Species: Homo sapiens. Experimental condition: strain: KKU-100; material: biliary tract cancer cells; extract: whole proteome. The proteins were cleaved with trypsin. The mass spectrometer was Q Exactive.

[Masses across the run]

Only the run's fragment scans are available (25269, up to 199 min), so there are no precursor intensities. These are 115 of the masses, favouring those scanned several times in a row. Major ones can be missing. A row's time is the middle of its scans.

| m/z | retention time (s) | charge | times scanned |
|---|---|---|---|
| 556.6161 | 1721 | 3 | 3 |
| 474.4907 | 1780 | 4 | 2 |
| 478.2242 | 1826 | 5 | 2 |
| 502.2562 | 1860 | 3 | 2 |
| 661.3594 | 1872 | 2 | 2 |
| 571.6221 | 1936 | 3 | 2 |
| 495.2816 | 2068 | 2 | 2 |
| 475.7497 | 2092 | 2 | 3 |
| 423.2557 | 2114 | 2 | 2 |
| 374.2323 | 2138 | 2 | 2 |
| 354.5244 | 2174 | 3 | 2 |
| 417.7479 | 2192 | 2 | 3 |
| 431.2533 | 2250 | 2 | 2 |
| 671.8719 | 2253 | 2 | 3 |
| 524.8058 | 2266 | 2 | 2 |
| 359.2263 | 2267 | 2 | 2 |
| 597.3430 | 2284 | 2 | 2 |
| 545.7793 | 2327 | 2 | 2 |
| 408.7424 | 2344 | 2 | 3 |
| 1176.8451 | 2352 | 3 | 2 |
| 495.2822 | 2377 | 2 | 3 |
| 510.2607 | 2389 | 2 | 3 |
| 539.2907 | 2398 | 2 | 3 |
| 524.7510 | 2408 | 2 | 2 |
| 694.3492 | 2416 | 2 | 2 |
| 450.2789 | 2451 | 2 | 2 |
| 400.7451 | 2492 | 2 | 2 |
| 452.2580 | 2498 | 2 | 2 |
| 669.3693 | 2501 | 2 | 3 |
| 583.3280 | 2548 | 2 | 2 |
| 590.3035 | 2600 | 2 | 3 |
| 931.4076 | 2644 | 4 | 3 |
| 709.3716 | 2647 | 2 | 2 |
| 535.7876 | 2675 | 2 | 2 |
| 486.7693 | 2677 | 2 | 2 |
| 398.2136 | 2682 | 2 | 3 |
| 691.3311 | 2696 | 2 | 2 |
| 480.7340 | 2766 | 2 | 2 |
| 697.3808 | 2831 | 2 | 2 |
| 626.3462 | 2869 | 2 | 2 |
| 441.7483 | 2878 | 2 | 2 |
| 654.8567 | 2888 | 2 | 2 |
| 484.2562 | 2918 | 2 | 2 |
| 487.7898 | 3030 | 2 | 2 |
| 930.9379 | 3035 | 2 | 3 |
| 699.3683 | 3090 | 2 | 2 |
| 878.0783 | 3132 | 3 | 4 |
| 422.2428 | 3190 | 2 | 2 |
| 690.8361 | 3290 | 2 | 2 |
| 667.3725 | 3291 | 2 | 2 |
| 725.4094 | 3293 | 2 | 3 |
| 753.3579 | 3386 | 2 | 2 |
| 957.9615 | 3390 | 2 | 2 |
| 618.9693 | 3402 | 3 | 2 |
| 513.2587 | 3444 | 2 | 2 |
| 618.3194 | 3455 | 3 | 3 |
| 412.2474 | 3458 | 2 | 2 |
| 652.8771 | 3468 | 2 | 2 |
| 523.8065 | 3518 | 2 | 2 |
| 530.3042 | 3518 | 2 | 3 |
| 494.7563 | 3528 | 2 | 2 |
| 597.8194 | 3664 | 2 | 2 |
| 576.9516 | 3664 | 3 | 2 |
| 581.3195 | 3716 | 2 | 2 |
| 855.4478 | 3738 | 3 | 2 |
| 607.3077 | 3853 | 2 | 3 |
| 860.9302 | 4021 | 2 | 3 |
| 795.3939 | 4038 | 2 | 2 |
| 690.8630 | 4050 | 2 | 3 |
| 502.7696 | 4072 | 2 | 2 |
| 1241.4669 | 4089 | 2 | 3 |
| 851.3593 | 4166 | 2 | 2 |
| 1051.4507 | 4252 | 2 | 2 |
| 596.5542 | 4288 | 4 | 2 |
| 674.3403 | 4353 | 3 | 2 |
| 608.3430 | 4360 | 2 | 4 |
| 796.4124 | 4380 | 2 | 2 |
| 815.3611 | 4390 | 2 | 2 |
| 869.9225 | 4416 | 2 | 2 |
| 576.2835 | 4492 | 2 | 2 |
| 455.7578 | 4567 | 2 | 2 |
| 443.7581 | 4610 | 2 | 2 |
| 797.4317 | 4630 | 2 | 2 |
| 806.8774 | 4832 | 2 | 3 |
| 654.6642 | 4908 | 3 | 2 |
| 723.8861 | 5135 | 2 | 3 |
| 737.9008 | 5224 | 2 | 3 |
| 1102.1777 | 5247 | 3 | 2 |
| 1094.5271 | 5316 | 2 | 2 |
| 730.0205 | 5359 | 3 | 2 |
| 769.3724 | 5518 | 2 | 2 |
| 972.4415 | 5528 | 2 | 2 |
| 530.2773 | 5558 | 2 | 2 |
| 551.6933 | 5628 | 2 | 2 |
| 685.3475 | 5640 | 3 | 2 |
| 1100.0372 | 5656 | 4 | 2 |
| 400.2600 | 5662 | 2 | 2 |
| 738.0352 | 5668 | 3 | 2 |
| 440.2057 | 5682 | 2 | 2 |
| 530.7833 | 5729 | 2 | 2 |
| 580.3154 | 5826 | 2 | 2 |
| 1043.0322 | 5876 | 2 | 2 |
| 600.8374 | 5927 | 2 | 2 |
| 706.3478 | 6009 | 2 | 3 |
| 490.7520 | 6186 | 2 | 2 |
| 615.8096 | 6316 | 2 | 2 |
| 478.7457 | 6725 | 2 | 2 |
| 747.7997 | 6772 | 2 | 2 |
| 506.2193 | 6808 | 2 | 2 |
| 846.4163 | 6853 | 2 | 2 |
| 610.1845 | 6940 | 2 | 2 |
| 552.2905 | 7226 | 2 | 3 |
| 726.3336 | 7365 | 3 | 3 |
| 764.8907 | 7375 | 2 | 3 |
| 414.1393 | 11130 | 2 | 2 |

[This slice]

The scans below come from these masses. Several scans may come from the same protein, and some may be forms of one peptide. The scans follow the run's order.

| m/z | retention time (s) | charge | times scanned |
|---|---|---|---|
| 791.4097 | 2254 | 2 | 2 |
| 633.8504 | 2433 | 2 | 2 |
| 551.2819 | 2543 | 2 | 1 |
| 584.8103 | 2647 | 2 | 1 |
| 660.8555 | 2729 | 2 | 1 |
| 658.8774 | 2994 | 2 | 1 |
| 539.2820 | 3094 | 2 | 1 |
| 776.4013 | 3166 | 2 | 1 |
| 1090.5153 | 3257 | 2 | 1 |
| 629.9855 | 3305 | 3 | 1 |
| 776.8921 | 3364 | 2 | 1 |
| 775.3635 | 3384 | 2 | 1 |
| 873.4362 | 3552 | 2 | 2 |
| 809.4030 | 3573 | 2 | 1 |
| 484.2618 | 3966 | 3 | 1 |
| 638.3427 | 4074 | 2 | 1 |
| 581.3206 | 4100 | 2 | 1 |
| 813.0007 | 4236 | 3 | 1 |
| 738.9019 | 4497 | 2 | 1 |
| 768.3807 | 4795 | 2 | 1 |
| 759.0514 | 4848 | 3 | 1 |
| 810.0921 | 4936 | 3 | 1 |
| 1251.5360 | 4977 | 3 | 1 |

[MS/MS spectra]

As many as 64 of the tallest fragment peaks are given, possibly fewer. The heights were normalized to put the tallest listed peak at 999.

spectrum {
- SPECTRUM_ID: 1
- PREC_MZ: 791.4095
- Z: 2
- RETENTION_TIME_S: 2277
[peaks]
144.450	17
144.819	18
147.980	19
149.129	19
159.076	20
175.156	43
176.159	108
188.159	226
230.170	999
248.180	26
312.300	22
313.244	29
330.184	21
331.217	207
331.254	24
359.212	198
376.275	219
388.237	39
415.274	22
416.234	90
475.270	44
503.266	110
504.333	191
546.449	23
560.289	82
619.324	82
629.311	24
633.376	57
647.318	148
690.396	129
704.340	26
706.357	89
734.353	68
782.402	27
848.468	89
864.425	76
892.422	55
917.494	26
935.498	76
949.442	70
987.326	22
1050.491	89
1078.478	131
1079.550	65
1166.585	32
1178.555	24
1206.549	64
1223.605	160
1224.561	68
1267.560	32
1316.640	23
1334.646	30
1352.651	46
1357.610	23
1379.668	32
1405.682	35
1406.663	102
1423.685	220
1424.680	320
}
Best hit: [+229.1629]-EGSGSSGTGEQK[+229.1629] (very high)
Annotated peaks: 376.275: y1, 504.333: y2, 633.376: y3, 690.396: y4, 848.468: y6, 935.498: y7, 1079.550: y9, 1166.585: y10, 1223.605: y11, 359.212: b1, 416.234: b2, 503.266: b3, 560.289: b4, 647.318: b5, 734.353: b6, 892.422: b8, 949.442: b9, 1078.478: b10, 1206.549: b11, 917.494: y7-H2O, 629.311: b5-H2O, 331.217: a1, 388.237: a2, 475.270: a3, 619.324: a5, 706.357: a6, 864.425: a8, 1050.491: a10, 1178.555: a11, 782.402: prec-H2O^2, 159.076: internal-GT, 230.170: intact tag

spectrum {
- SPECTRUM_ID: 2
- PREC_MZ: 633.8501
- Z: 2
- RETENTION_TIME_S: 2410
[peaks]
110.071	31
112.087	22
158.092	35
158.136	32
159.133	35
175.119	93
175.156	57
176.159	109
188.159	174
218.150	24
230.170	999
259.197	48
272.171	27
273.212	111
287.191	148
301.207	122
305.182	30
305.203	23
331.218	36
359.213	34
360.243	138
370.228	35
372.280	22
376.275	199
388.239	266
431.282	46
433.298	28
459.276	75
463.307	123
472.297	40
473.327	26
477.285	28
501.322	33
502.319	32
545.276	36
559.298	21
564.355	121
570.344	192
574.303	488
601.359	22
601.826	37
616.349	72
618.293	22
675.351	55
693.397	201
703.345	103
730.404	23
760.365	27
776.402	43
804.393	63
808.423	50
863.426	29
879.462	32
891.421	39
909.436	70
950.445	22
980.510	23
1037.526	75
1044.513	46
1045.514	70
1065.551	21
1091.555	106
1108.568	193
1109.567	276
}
Best hit: [+229.1629]-GTADETSK[+229.1629] (very high)
Annotated peaks: 376.275: y1, 463.307: y2, 564.355: y3, 693.397: y4, 808.423: y5, 879.462: y6, 980.510: y7, 287.191: b1, 388.239: b2, 459.276: b3, 574.303: b4, 703.345: b5, 804.393: b6, 891.421: b7, 370.228: b2-H2O, 259.197: a1, 360.243: a2, 431.282: a3, 675.351: a5, 776.402: a6, 863.426: a7, 230.170: intact tag

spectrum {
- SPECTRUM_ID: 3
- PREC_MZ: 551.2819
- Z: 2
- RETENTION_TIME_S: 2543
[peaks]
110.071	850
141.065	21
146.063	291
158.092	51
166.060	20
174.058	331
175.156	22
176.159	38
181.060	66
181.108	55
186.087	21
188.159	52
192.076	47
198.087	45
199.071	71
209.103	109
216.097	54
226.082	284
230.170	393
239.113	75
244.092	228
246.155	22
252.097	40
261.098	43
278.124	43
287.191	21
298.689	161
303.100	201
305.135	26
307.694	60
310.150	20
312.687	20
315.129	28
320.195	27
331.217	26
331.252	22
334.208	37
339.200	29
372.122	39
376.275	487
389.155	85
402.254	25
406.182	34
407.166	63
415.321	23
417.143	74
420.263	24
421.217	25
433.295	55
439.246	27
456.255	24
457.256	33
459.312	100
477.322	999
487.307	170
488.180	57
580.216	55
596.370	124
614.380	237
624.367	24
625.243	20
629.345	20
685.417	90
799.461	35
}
Best hit: [+42.0106]-MENAHTK[+229.1629] (very high)
Annotated peaks: 376.275: y1, 477.322: y2, 614.380: y3, 685.417: y4, 799.461: y5, 174.058: b1, 303.100: b2, 417.143: b3, 488.180: b4, 625.243: b5, 459.312: y2-H2O, 596.370: y3-H2O, 334.208: y4-H2O^2, 146.063: a1, 158.092: internal-NA-CO, 181.108: internal-AH-CO, 186.087: internal-NA, 209.103: internal-AH, 216.097: internal-EN-CO, 226.082: internal-EN-H2O, 239.113: internal-HT, 244.092: internal-EN, 310.150: internal-AHT, 315.129: internal-ENA, 110.071: immonium H, 230.170: intact tag

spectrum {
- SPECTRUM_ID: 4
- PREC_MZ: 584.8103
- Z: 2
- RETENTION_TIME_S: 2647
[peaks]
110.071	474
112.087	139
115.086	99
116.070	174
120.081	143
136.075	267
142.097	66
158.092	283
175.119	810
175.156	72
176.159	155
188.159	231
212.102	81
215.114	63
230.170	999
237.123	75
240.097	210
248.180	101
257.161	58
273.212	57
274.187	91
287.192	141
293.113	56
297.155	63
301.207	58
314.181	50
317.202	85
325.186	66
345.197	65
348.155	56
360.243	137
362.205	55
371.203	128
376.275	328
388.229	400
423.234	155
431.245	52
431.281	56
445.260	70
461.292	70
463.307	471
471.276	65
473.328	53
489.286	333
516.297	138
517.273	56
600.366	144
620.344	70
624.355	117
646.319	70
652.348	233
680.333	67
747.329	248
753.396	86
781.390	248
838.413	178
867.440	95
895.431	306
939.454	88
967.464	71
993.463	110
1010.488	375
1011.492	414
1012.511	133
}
Best hit: [+229.1629]-GTTYEGGVR (very high)
Annotated peaks: 175.119: y1, 274.187: y2, 388.229: y4, 517.273: y5, 680.333: y6, 287.192: b1, 489.286: b3, 652.348: b4, 781.390: b5, 838.413: b6, 895.431: b7, 158.092: y1-NH3, 257.161: y2-NH3, 314.181: y3-NH3, 371.203: y4-NH3, 471.276: b3-H2O, 360.243: a2, 461.292: a3, 624.355: a4, 753.396: a5, 867.440: a7, 112.087: immonium R-NH3, 136.075: immonium Y, 230.170: intact tag

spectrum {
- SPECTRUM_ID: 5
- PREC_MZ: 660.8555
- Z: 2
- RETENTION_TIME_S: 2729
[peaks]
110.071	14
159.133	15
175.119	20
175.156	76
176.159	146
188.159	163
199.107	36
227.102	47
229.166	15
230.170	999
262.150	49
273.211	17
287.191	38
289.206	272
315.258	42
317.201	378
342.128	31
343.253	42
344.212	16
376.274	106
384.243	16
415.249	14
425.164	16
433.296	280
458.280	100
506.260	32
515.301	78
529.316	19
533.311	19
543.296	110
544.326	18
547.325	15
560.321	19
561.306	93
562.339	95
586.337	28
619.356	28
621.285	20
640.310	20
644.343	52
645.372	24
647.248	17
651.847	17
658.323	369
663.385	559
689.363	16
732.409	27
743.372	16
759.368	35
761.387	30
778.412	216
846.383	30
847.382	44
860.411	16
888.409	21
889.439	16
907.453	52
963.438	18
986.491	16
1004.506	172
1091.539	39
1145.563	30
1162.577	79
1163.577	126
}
Best hit: [+229.1629]-SPEN[+0.9840]TEGK[+229.1629] (very high)
Annotated peaks: 376.274: y1, 433.296: y2, 562.339: y3, 663.385: y4, 778.412: y5, 907.453: y6, 1004.506: y7, 317.201: b1, 543.296: b3, 658.323: b4, 759.368: b5, 888.409: b6, 544.326: y3-H2O, 645.372: y4-H2O, 761.387: y5-NH3, 889.439: y6-H2O, 986.491: y7-H2O, 640.310: b4-H2O, 289.206: a1, 515.301: a3, 651.847: prec-H2O^2, 199.107: internal-PE-CO, 227.102: internal-PE, 342.128: internal-PEN[+0.9840], 230.170: intact tag

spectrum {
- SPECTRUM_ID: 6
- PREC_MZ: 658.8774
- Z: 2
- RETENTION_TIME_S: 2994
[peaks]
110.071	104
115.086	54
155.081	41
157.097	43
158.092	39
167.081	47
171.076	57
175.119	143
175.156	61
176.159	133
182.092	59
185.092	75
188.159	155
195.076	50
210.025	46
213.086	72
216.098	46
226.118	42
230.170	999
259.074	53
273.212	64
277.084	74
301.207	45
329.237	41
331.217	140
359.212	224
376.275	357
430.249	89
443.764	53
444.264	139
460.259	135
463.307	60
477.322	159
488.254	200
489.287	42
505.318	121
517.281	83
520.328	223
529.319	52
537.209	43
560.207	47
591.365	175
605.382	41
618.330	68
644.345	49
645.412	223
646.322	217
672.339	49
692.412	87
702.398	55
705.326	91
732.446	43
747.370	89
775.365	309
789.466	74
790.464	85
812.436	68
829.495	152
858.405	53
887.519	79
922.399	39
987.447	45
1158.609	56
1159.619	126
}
Best hit: [+229.1629]-EEPSPATK[+229.1629] (very high)
Annotated peaks: 376.275: y1, 477.322: y2, 645.412: y4, 732.446: y5, 829.495: y6, 359.212: b1, 488.254: b2, 672.339: b4, 331.217: a1, 460.259: a2, 644.345: a4, 230.170: intact tag

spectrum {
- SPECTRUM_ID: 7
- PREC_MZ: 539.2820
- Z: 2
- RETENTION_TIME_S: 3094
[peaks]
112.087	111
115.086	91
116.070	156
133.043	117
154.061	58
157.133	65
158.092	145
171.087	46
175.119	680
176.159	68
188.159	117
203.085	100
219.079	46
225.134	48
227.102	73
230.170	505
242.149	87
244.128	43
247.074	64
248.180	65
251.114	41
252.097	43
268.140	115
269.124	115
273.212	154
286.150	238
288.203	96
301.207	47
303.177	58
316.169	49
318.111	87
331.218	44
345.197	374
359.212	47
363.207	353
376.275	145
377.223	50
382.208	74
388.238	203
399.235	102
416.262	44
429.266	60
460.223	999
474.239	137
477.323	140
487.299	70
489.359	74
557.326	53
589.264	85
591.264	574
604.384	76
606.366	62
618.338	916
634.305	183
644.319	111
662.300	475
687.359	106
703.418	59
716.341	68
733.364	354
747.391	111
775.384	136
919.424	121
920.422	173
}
Best hit: [+229.1629]-DN[+0.9840]MALQR (very high)
Annotated peaks: 175.119: y1, 303.177: y2, 416.262: y3, 487.299: y4, 618.338: y5, 733.364: y6, 345.197: b1, 460.223: b2, 591.264: b3, 662.300: b4, 775.384: b5, 158.092: y1-NH3, 286.150: y2-NH3, 399.235: y3-NH3, 716.341: y6-NH3, 634.305: a4, 747.391: a5, 203.085: internal-MA, 219.079: internal-N[+0.9840]M-CO, 242.149: internal-LQ, 247.074: internal-N[+0.9840]M, 316.169: internal-MAL, 318.111: internal-N[+0.9840]MA, 112.087: immonium R-NH3, 230.170: intact tag

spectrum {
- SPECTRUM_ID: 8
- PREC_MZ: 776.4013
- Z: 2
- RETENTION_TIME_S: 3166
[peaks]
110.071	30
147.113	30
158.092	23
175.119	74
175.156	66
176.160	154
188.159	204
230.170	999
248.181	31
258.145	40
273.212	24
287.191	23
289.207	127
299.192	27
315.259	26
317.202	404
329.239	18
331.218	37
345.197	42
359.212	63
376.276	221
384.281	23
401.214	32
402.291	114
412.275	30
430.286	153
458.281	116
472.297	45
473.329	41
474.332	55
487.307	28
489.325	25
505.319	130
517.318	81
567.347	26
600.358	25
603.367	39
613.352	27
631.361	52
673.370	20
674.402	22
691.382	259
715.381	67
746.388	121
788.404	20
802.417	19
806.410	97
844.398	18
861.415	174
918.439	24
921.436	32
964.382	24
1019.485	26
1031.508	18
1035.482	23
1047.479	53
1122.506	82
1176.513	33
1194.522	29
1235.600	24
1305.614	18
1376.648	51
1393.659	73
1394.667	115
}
Best hit: [+229.1629]-SISNDDGEEK[+229.1629] (very high)
Annotated peaks: 376.276: y1, 505.319: y2, 691.382: y4, 806.410: y5, 921.436: y6, 1035.482: y7, 1122.506: y8, 1235.600: y9, 317.202: b1, 430.286: b2, 517.318: b3, 631.361: b4, 746.388: b5, 861.415: b6, 918.439: b7, 1047.479: b8, 1176.513: b9, 487.307: y2-H2O, 673.370: y4-H2O, 788.404: y5-H2O, 412.275: b2-H2O, 613.352: b4-H2O, 289.207: a1, 402.291: a2, 489.325: a3, 603.367: a4, 1019.485: a8, 230.170: intact tag

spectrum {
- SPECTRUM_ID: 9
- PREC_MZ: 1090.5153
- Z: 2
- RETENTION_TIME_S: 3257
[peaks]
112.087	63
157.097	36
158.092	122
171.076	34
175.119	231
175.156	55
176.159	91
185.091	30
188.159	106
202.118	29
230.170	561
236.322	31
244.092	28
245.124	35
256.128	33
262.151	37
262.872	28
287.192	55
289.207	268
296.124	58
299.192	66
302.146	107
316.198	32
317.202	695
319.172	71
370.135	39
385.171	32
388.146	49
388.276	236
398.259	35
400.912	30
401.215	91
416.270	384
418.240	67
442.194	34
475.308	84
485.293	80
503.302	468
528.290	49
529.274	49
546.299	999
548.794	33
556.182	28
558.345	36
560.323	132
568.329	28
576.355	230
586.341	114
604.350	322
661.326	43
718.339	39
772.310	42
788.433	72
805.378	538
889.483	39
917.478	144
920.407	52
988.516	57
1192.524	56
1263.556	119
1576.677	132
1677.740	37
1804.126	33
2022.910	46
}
Best hit: [+229.1629]-SVSTPSEAGSQDSGDGAVGSR (very high)
Annotated peaks: 175.119: y1, 262.151: y2, 319.172: y3, 418.240: y4, 546.299: y6, 661.326: y7, 805.378: y9, 920.407: y10, 1192.524: y13, 1263.556: y14, 1576.677: y17, 1677.740: y18, 317.202: b1, 416.270: b2, 503.302: b3, 604.350: b4, 788.433: b6, 917.478: b7, 988.516: b8, 158.092: y1-NH3, 245.124: y2-NH3, 302.146: y3-NH3, 401.215: y4-NH3, 528.290: y6-H2O, 529.274: y6-NH3, 398.259: b2-H2O, 485.293: b3-H2O, 586.341: b4-H2O, 289.207: a1, 388.276: a2, 475.308: a3, 576.355: a4, 889.483: a7, 157.097: internal-VG, 185.091: internal-PS, 244.092: internal-QD, 385.171: internal-PSEA, 388.146: internal-GSQD, 442.194: internal-PSEAG, 112.087: immonium R-NH3, 230.170: intact tag

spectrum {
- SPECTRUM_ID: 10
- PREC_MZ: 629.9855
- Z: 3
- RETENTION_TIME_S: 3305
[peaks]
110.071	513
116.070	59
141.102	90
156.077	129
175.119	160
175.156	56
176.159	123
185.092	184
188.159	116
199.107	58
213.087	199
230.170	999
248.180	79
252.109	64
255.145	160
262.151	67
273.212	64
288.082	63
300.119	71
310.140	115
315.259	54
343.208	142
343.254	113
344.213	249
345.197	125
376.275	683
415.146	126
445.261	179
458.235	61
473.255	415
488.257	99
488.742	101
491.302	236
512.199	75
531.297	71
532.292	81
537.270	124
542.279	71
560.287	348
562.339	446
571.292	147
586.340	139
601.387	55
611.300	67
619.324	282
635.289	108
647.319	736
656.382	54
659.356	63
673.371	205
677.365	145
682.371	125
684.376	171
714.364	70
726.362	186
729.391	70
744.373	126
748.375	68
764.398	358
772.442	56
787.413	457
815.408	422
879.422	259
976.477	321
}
Best hit: [+229.1629]-NESSPAPPDSDADK[+229.1629] (very high)
Annotated peaks: 376.275: y1, 491.302: y2, 562.339: y3, 677.365: y4, 764.398: y5, 879.422: y6, 976.477: y7, 488.742: y7^2, 537.270: y8^2, 344.213: b1, 473.255: b2, 560.287: b3, 647.319: b4, 744.373: b5, 815.408: b6, 659.356: y4-H2O, 542.279: b3-H2O, 726.362: b5-H2O, 445.261: a2, 532.292: a3, 619.324: a4, 787.413: a6, 185.092: internal-SP, 213.087: internal-PD, 300.119: internal-PDS, 310.140: internal-PPD, 415.146: internal-PDSD, 512.199: internal-PPDSD, 230.170: intact tag

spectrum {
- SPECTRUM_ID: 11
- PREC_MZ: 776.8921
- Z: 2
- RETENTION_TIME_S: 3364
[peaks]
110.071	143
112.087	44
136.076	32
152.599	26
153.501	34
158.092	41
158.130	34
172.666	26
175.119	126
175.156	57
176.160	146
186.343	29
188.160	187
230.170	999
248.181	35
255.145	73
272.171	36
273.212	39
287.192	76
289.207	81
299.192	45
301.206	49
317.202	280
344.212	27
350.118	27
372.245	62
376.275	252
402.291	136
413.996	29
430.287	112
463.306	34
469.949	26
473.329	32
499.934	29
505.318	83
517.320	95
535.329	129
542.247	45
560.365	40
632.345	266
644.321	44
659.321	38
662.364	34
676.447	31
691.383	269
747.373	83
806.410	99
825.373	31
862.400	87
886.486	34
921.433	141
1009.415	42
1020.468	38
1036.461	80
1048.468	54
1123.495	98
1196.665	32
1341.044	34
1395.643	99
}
Compared with scan 8, this peptide measures about 0.98 Da heavier. The peaks in common include scan 8's b1, b2, b3, y1, y2, y4, y5 and y6. Shifted by that mass: scan 8's b4 to 632.345, b5 to 747.373, b6 to 862.400, b8 to 1048.468, y7 to 1036.461.
Best hit: [+229.1629]-SISN[+0.9840]DDGEEK[+229.1629] (very high)
Annotated peaks: 376.275: y1, 505.318: y2, 691.383: y4, 806.410: y5, 921.433: y6, 1036.461: y7, 1123.495: y8, 317.202: b1, 430.287: b2, 517.320: b3, 632.345: b4, 747.373: b5, 862.400: b6, 1048.468: b8, 289.207: a1, 402.291: a2, 1020.468: a8, 230.170: intact tag

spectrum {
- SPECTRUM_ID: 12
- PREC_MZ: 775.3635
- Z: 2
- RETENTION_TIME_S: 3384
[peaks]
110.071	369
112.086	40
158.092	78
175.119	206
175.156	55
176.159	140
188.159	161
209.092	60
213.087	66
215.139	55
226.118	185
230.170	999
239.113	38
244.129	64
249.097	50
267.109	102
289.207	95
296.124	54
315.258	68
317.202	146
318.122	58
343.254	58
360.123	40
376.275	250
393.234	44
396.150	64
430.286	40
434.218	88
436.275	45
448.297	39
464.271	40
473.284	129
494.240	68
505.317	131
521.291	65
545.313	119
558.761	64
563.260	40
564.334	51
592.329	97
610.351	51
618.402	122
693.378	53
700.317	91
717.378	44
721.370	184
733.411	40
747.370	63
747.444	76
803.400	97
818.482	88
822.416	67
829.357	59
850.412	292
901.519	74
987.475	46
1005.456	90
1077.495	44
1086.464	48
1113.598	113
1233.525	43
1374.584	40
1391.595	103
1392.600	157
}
Best hit: [+229.1629]-SFGAEEHEVC[+57.0215]R (very high)
Annotated peaks: 175.119: y1, 434.218: y3, 563.260: y4, 700.317: y5, 829.357: y6, 1086.464: y9, 1233.525: y10, 317.202: b1, 464.271: b2, 521.291: b3, 592.329: b4, 721.370: b5, 850.412: b6, 987.475: b7, 494.240: b7^2, 558.761: b8^2, 158.092: y1-NH3, 318.122: y2-NH3, 289.207: a1, 436.275: a2, 564.334: a4, 693.378: a5, 822.416: a6, 396.150: internal-EEH, 110.071: immonium H, 112.086: immonium R-NH3, 230.170: intact tag

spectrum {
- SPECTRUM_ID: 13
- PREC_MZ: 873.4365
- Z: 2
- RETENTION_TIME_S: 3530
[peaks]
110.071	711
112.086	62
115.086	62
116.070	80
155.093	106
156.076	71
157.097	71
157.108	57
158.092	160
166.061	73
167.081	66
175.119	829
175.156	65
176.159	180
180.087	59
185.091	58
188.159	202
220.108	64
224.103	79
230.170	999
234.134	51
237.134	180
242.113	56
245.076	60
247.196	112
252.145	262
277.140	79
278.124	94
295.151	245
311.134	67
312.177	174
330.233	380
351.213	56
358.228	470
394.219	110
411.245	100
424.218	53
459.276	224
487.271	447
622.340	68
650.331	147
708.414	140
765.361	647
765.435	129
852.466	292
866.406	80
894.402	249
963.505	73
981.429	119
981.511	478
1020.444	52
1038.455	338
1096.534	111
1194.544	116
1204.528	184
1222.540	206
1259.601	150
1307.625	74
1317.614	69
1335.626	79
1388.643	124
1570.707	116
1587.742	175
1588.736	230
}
Best hit: [+229.1629]-QEYDESGPSIVHR (very high)
Annotated peaks: 175.119: y1, 312.177: y2, 411.245: y3, 708.414: y6, 765.435: y7, 852.466: y8, 981.511: y9, 1096.534: y10, 1259.601: y11, 1388.643: y12, 358.228: b1, 487.271: b2, 650.331: b3, 765.361: b4, 894.402: b5, 981.429: b6, 1038.455: b7, 1222.540: b9, 1335.626: b10, 157.108: y1-H2O, 158.092: y1-NH3, 295.151: y2-NH3, 394.219: y3-NH3, 963.505: y9-H2O, 1020.444: b7-H2O, 1204.528: b9-H2O, 1317.614: b10-H2O, 330.233: a1, 459.276: a2, 622.340: a3, 866.406: a5, 1194.544: a9, 1307.625: a10, 157.097: internal-PS-CO, 167.081: internal-PS-H2O, 185.091: internal-PS, 224.103: internal-SGP-H2O, 237.134: internal-VH, 242.113: internal-SGP, 245.076: internal-DE, 110.071: immonium H, 112.086: immonium R-NH3, 230.170: intact tag

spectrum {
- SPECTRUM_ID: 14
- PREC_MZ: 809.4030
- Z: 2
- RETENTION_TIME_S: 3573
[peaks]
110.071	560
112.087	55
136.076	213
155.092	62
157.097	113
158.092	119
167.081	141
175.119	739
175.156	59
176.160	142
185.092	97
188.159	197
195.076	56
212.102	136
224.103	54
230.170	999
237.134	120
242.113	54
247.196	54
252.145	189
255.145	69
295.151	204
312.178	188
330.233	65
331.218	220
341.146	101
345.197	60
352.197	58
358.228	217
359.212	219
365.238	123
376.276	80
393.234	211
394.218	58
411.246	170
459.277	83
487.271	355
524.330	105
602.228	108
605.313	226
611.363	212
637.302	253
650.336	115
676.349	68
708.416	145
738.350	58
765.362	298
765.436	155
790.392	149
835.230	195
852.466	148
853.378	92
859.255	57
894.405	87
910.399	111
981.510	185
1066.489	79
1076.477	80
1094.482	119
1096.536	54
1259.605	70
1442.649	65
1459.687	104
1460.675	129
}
Relative to scan 13, the neutral mass is about 128.07 Da lighter. Recurring here: scan 13's y2, y3, y6, y7, y8, y9, y10 and y11. Shifted by that mass: scan 13's b2 to 359.212 (b1 here), b4 to 637.302 (b3 here), b6 to 853.378 (b5 here), b7 to 910.399 (b6 here), b9 to 1094.482 (b8 here).
Best hit: [+229.1629]-EYDESGPSIVHR (high)
Annotated peaks: 175.119: y1, 312.178: y2, 411.246: y3, 524.330: y4, 611.363: y5, 708.416: y6, 765.436: y7, 852.466: y8, 981.510: y9, 1096.536: y10, 1259.605: y11, 359.212: b1, 637.302: b3, 853.378: b5, 910.399: b6, 1094.482: b8, 158.092: y1-NH3, 295.151: y2-NH3, 393.234: y3-H2O, 394.218: y3-NH3, 1076.477: b8-H2O, 331.218: a1, 1066.489: a8, 157.097: internal-PS-CO, 167.081: internal-PS-H2O, 185.092: internal-PS, 224.103: internal-SGP-H2O, 237.134: internal-VH, 242.113: internal-SGP, 110.071: immonium H, 112.087: immonium R-NH3, 136.076: immonium Y, 230.170: intact tag

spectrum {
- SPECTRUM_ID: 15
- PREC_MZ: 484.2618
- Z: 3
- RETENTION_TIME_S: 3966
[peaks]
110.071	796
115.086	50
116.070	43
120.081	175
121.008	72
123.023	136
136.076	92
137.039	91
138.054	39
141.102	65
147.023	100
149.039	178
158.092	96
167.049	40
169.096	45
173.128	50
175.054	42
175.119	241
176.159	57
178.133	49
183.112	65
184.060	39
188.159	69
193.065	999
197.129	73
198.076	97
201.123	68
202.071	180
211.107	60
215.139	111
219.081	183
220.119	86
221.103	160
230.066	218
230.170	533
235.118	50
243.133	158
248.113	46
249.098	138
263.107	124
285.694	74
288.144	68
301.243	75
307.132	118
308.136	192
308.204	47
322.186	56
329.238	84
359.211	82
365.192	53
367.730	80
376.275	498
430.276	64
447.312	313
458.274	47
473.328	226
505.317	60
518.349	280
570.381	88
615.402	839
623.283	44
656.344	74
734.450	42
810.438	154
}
Best hit: [+229.1629]-TQSAS[+79.9663]PPPK[+229.1629] (moderate); else [+229.1629]-TQS[+79.9663]ASPPPK[+229.1629] (very low); else [+229.1629]-T[+79.9663]QSASPPPK[+229.1629] (very low)
Positional isomers that this scan does not fully resolve.
Annotated peaks for the first candidate: 376.275: y1, 473.328: y2, 570.381: y3, 285.694: y3^2, 230.170: intact tag

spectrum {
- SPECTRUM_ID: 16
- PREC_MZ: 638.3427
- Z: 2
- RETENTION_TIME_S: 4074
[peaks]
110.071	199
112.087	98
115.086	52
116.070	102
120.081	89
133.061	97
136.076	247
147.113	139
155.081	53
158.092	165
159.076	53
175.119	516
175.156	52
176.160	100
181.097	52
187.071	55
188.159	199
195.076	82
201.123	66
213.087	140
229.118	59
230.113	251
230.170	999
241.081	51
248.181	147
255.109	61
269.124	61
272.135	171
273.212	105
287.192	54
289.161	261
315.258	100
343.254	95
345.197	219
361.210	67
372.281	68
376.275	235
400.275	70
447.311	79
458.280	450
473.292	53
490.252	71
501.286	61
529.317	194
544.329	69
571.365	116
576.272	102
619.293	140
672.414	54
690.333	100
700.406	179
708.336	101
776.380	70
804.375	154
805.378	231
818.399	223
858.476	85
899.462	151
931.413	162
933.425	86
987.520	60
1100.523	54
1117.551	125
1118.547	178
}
Best hit: [+229.1629]-IDLETGENR (very high)
Annotated peaks: 175.119: y1, 289.161: y2, 576.272: y5, 818.399: y7, 933.425: y8, 343.254: b1, 458.280: b2, 571.365: b3, 700.406: b4, 858.476: b6, 987.520: b7, 158.092: y1-NH3, 272.135: y2-NH3, 315.258: a1, 672.414: a4, 112.087: immonium R-NH3, 230.170: intact tag

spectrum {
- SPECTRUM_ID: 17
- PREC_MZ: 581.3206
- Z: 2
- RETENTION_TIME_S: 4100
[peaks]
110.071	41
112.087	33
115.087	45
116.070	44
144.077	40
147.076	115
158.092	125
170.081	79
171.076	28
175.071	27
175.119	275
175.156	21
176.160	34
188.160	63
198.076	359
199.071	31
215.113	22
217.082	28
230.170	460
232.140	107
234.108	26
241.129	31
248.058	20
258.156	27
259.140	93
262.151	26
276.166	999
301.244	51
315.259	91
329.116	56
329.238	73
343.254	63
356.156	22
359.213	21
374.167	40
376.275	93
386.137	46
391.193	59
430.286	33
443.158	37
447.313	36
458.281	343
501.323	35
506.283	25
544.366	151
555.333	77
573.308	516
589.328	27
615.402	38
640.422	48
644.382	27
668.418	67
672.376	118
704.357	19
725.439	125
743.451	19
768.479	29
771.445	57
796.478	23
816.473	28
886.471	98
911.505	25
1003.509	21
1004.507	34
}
Best hit: [+229.1629]-IDDVIDSR (high)
Annotated peaks: 175.119: y1, 262.151: y2, 589.328: y5, 704.357: y6, 343.254: b1, 458.281: b2, 573.308: b3, 672.376: b4, 158.092: y1-NH3, 315.259: a1, 430.286: a2, 644.382: a4, 112.087: immonium R-NH3, 230.170: intact tag

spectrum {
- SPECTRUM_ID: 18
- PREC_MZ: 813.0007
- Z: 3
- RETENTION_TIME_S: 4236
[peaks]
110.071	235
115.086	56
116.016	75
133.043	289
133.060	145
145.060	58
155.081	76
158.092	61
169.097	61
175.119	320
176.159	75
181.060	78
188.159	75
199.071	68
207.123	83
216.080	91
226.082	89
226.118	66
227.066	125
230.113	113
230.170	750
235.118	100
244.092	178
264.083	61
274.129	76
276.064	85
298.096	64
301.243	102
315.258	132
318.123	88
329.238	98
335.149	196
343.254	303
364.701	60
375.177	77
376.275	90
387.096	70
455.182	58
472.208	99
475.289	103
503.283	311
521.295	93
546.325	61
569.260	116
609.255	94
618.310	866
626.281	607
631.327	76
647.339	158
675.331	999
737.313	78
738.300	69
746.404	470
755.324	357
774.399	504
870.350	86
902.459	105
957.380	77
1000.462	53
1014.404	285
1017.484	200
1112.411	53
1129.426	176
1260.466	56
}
Best hit: [+229.1629]-LC[+57.0215]N[+0.9840]GVQDC[+57.0215]MDGSDEGPHC[+57.0215]R (very high)
Annotated peaks: 175.119: y1, 335.149: y2, 472.208: y3, 569.260: y4, 626.281: y5, 755.324: y6, 870.350: y7, 957.380: y8, 1014.404: y9, 1129.426: y10, 1260.466: y11, 343.254: b1, 503.283: b2, 618.310: b3, 675.331: b4, 774.399: b5, 902.459: b6, 1017.484: b7, 158.092: y1-NH3, 318.123: y2-NH3, 455.182: y3-NH3, 609.255: y5-NH3, 737.313: y6-H2O, 738.300: y6-NH3, 1112.411: y10-NH3, 1000.462: b7-NH3, 315.258: a1, 475.289: a2, 647.339: a4, 746.404: a5, 145.060: internal-GS, 155.081: internal-GP, 207.123: internal-PH-CO, 235.118: internal-PH, 244.092: internal-QD, 276.064: internal-C[+57.0215]N[+0.9840], 298.096: internal-HC[+57.0215], 110.071: immonium H, 133.043: immonium C(cam), 230.170: intact tag

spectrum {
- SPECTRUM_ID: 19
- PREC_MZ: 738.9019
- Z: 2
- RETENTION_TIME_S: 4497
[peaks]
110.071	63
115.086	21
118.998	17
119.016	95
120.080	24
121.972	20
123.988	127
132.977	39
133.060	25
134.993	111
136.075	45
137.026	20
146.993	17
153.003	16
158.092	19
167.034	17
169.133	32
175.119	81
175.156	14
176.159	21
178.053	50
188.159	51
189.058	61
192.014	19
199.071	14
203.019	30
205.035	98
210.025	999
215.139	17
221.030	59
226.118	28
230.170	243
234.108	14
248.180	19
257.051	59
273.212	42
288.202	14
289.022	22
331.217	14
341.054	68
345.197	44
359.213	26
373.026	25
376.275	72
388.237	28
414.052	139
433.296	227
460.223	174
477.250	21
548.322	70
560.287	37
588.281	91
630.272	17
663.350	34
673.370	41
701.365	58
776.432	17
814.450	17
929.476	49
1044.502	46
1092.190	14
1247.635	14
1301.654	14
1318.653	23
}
Best hit: [+229.1629]-DDQLLDDGK[+229.1629] (very high)
Annotated peaks: 376.275: y1, 433.296: y2, 548.322: y3, 663.350: y4, 776.432: y5, 345.197: b1, 460.223: b2, 588.281: b3, 701.365: b4, 814.450: b5, 929.476: b6, 1044.502: b7, 560.287: a3, 673.370: a4, 230.170: intact tag

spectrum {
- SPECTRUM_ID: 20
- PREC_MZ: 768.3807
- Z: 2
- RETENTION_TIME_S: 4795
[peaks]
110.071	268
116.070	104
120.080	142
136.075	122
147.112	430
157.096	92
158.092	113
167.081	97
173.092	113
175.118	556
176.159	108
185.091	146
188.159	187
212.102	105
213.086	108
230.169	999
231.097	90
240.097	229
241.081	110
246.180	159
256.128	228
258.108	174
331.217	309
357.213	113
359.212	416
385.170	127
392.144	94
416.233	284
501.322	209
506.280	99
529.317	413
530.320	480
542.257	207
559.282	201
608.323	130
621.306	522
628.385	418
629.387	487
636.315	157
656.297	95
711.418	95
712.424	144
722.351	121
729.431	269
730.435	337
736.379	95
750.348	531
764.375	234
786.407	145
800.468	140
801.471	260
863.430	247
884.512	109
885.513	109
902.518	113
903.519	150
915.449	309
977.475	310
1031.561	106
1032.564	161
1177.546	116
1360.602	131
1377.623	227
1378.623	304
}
Best hit: [+229.1629]-EFDELNPSAQ[+0.9840]R (high)
Annotated peaks: 175.118: y1, 559.282: y5, 786.407: y7, 915.449: y8, 1177.546: y10, 359.212: b1, 506.280: b2, 621.306: b3, 750.348: b4, 863.430: b5, 977.475: b6, 158.092: y1-NH3, 542.257: y5-NH3, 656.297: y6-NH3, 331.217: a1, 722.351: a4, 256.128: internal-PSA, 385.170: internal-PSAQ[+0.9840], 392.144: internal-FDE, 120.080: immonium F, 230.169: intact tag

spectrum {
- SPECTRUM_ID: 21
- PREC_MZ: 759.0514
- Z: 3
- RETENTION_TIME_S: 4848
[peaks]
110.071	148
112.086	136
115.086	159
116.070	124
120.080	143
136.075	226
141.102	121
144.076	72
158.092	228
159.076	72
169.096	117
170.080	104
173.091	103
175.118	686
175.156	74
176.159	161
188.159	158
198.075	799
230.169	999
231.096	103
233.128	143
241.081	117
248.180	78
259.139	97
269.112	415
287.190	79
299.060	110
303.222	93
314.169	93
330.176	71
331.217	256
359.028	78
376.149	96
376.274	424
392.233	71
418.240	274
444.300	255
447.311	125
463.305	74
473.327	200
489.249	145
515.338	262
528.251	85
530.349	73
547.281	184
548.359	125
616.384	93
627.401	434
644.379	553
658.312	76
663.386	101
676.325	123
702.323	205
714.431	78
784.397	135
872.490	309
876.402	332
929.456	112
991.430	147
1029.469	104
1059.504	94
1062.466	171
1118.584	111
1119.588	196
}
Best hit: [+229.1629]-TLAEIN[+0.9840]ANRADAEEEAATR (very high)
Annotated peaks: 175.118: y1, 418.240: y4, 547.281: y5, 676.325: y6, 876.402: y8, 991.430: y9, 1062.466: y10, 702.323: y13^2, 331.217: b1, 444.300: b2, 515.338: b3, 644.379: b4, 872.490: b6, 929.456: b15^2, 158.092: y1-NH3, 259.139: y2-NH3, 330.176: y3-NH3, 658.312: y6-H2O, 303.222: a1, 616.384: a4, 314.169: internal-LAE, 112.086: immonium R-NH3, 230.169: intact tag

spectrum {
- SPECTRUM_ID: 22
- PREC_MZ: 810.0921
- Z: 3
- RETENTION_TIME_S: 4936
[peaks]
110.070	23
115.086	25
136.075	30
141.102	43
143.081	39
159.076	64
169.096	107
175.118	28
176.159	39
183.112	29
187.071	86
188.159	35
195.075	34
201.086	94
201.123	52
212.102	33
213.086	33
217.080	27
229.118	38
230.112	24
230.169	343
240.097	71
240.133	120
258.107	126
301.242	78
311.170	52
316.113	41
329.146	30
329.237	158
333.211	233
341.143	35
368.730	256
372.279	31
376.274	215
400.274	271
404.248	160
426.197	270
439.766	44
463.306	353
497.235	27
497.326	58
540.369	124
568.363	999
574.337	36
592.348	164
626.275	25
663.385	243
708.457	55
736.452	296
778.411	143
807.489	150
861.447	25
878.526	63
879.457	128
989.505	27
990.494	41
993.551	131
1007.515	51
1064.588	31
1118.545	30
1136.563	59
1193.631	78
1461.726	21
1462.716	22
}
Best hit: [+229.1629]-VAPAPAAADAEVEQTDAESK[+229.1629] (very high)
Annotated peaks: 376.274: y1, 463.306: y2, 592.348: y3, 663.385: y4, 778.411: y5, 879.457: y6, 1007.515: y7, 1136.563: y8, 329.237: b1, 400.274: b2, 497.326: b3, 568.363: b4, 736.452: b6, 807.489: b7, 878.526: b8, 993.551: b9, 1064.588: b10, 1193.631: b11, 574.337: y3-H2O, 861.447: y6-H2O, 989.505: y7-H2O, 990.494: y7-NH3, 1118.545: y8-H2O, 301.242: a1, 372.279: a2, 540.369: a4, 708.457: a6, 115.086: internal-AA-CO, 141.102: internal-AP-CO, 143.081: internal-AA, 159.076: internal-AD-CO, 169.096: internal-AP, 187.071: internal-AD, 201.086: internal-AE, 201.123: internal-EV-CO, 212.102: internal-QT-H2O, 217.080: internal-TD, 229.118: internal-EV, 230.112: internal-QT, 240.097: internal-EQ-H2O, 240.133: internal-APA, 258.107: internal-EQ, 311.170: internal-APAA, 316.113: internal-DAE, 329.146: internal-AAAD, 426.197: internal-PAAAD, 497.235: internal-PAAADA, 230.169: intact tag

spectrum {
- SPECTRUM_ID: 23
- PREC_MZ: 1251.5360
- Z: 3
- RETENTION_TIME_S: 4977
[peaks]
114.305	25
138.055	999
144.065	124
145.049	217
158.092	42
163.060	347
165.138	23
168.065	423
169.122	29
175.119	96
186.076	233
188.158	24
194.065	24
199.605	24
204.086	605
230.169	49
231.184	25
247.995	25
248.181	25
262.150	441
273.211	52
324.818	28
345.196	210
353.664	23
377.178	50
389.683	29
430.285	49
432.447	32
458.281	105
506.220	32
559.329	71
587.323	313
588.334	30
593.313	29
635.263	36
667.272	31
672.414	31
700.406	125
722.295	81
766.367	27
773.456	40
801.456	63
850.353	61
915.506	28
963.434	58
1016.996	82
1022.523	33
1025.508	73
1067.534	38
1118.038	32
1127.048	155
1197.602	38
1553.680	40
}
Best hit: [+229.1629]-DLEITN[+1702.5813]ATLQSEEDSR (high)
Annotated peaks: 175.119: y1, 262.150: y2, 377.178: y3, 506.220: y4, 635.263: y5, 722.295: y6, 850.353: y7, 963.434: y8, 345.196: b1, 458.281: b2, 587.323: b3, 700.406: b4, 801.456: b5, 158.092: y1-NH3, 430.285: a2, 559.329: a3, 672.414: a4, 773.456: a5, 138.055: HexNAc fragment oxonium, 144.065: HexNAc fragment oxonium, 168.065: HexNAc-2H2O oxonium, 186.076: HexNAc-H2O oxonium, 204.086: HexNAc oxonium, 1025.508: Y0^2, 1127.048: Y1^2, 230.169: intact tag

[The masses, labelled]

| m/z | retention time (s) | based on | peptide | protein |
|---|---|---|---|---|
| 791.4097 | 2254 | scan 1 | [+229.1629]-EGSGSSGTGEQK[+229.1629] | HSPA9 |
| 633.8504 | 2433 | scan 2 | [+229.1629]-GTADETSK[+229.1629] | AP2M1 |
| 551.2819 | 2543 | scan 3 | [+42.0106]-MENAHTK[+229.1629] | ATP2A2 |
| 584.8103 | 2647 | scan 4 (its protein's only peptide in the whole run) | [+229.1629]-GTTYEGGVR | ARSA (rests on one peptide) |
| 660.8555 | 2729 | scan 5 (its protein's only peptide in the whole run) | [+229.1629]-SPEN[+0.9840]TEGK[+229.1629] | HMGN3 (rests on one peptide) |
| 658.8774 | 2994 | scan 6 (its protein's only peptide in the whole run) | [+229.1629]-EEPSPATK[+229.1629] | DLGAP4 (rests on one peptide) |
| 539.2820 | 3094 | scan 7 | [+229.1629]-DN[+0.9840]MALQR | HSPA9 |
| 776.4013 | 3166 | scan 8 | [+229.1629]-SISNDDGEEK[+229.1629] | BOD1L1 |
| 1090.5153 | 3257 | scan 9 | [+229.1629]-SVSTPSEAGSQDSGDGAVGSR | DYNC1I2 |
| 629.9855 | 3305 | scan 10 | [+229.1629]-NESSPAPPDSDADK[+229.1629] | SMG8 |
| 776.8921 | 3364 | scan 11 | [+229.1629]-SISN[+0.9840]DDGEEK[+229.1629] | BOD1L1 |
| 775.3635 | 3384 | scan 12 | [+229.1629]-SFGAEEHEVC[+57.0215]R | TAP2 |
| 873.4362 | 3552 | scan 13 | [+229.1629]-QEYDESGPSIVHR | ACTG1 (or a close relative) |
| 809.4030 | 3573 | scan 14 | [+229.1629]-EYDESGPSIVHR | ACTG1 (or a close relative) |
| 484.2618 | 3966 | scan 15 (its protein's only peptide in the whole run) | [+229.1629]-TQSAS[+79.9663]PPPK[+229.1629] (site uncertain) | L1RE1 (rests on one peptide) |
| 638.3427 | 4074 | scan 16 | [+229.1629]-IDLETGENR | LRP1 |
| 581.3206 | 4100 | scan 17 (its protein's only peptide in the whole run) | [+229.1629]-IDDVIDSR | GALNT11 (rests on one peptide) |
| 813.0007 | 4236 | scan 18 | [+229.1629]-LC[+57.0215]N[+0.9840]GVQDC[+57.0215]MDGSDEGPHC[+57.0215]R | LRP1 |
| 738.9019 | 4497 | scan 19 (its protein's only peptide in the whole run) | [+229.1629]-DDQLLDDGK[+229.1629] | ELOB (rests on one peptide) |
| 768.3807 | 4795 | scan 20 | [+229.1629]-EFDELNPSAQ[+0.9840]R | ATP2A2 |
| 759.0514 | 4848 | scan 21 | [+229.1629]-TLAEIN[+0.9840]ANRADAEEEAATR | DYNC1I2 |
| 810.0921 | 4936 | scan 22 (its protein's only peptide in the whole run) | [+229.1629]-VAPAPAAADAEVEQTDAESK[+229.1629] | AKAP8 (rests on one peptide) |
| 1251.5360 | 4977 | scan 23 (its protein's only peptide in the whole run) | [+229.1629]-DLEITN[+1702.5813]ATLQSEEDSR | ERAP2 (rests on one peptide) |

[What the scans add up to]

- Scans 1 and 7: 2 peptides of Stress-70 protein, mitochondrial (HSPA9, P38646). These scans cover residues 301-307 and 660-671 of its 679 residues.
- Scans 3 and 20: 2 peptides of Sarcoplasmic/endoplasmic reticulum calcium ATPase 2 (ATP2A2, P16615). These scans cover residues 1-7 and 656-666 of its 1042 residues.
- Scans 9 and 21: 2 peptides of Cytoplasmic dynein 1 intermediate chain 2 (DYNC1I2, Q13409). These scans cover residues 92-112 and 617-635 of its 638 residues.
- Scans 13 and 14: 2 peptides of Actin, cytoplasmic 2 (ACTG1, P63261). These scans cover residues 360-372 of its 375 residues. Each could also come from a close relative.
- Scans 16 and 18: 2 peptides of Prolow-density lipoprotein receptor-related protein 1 (LRP1, Q07954). These scans cover residues 91-109 and 2079-2087 of its 4544 residues.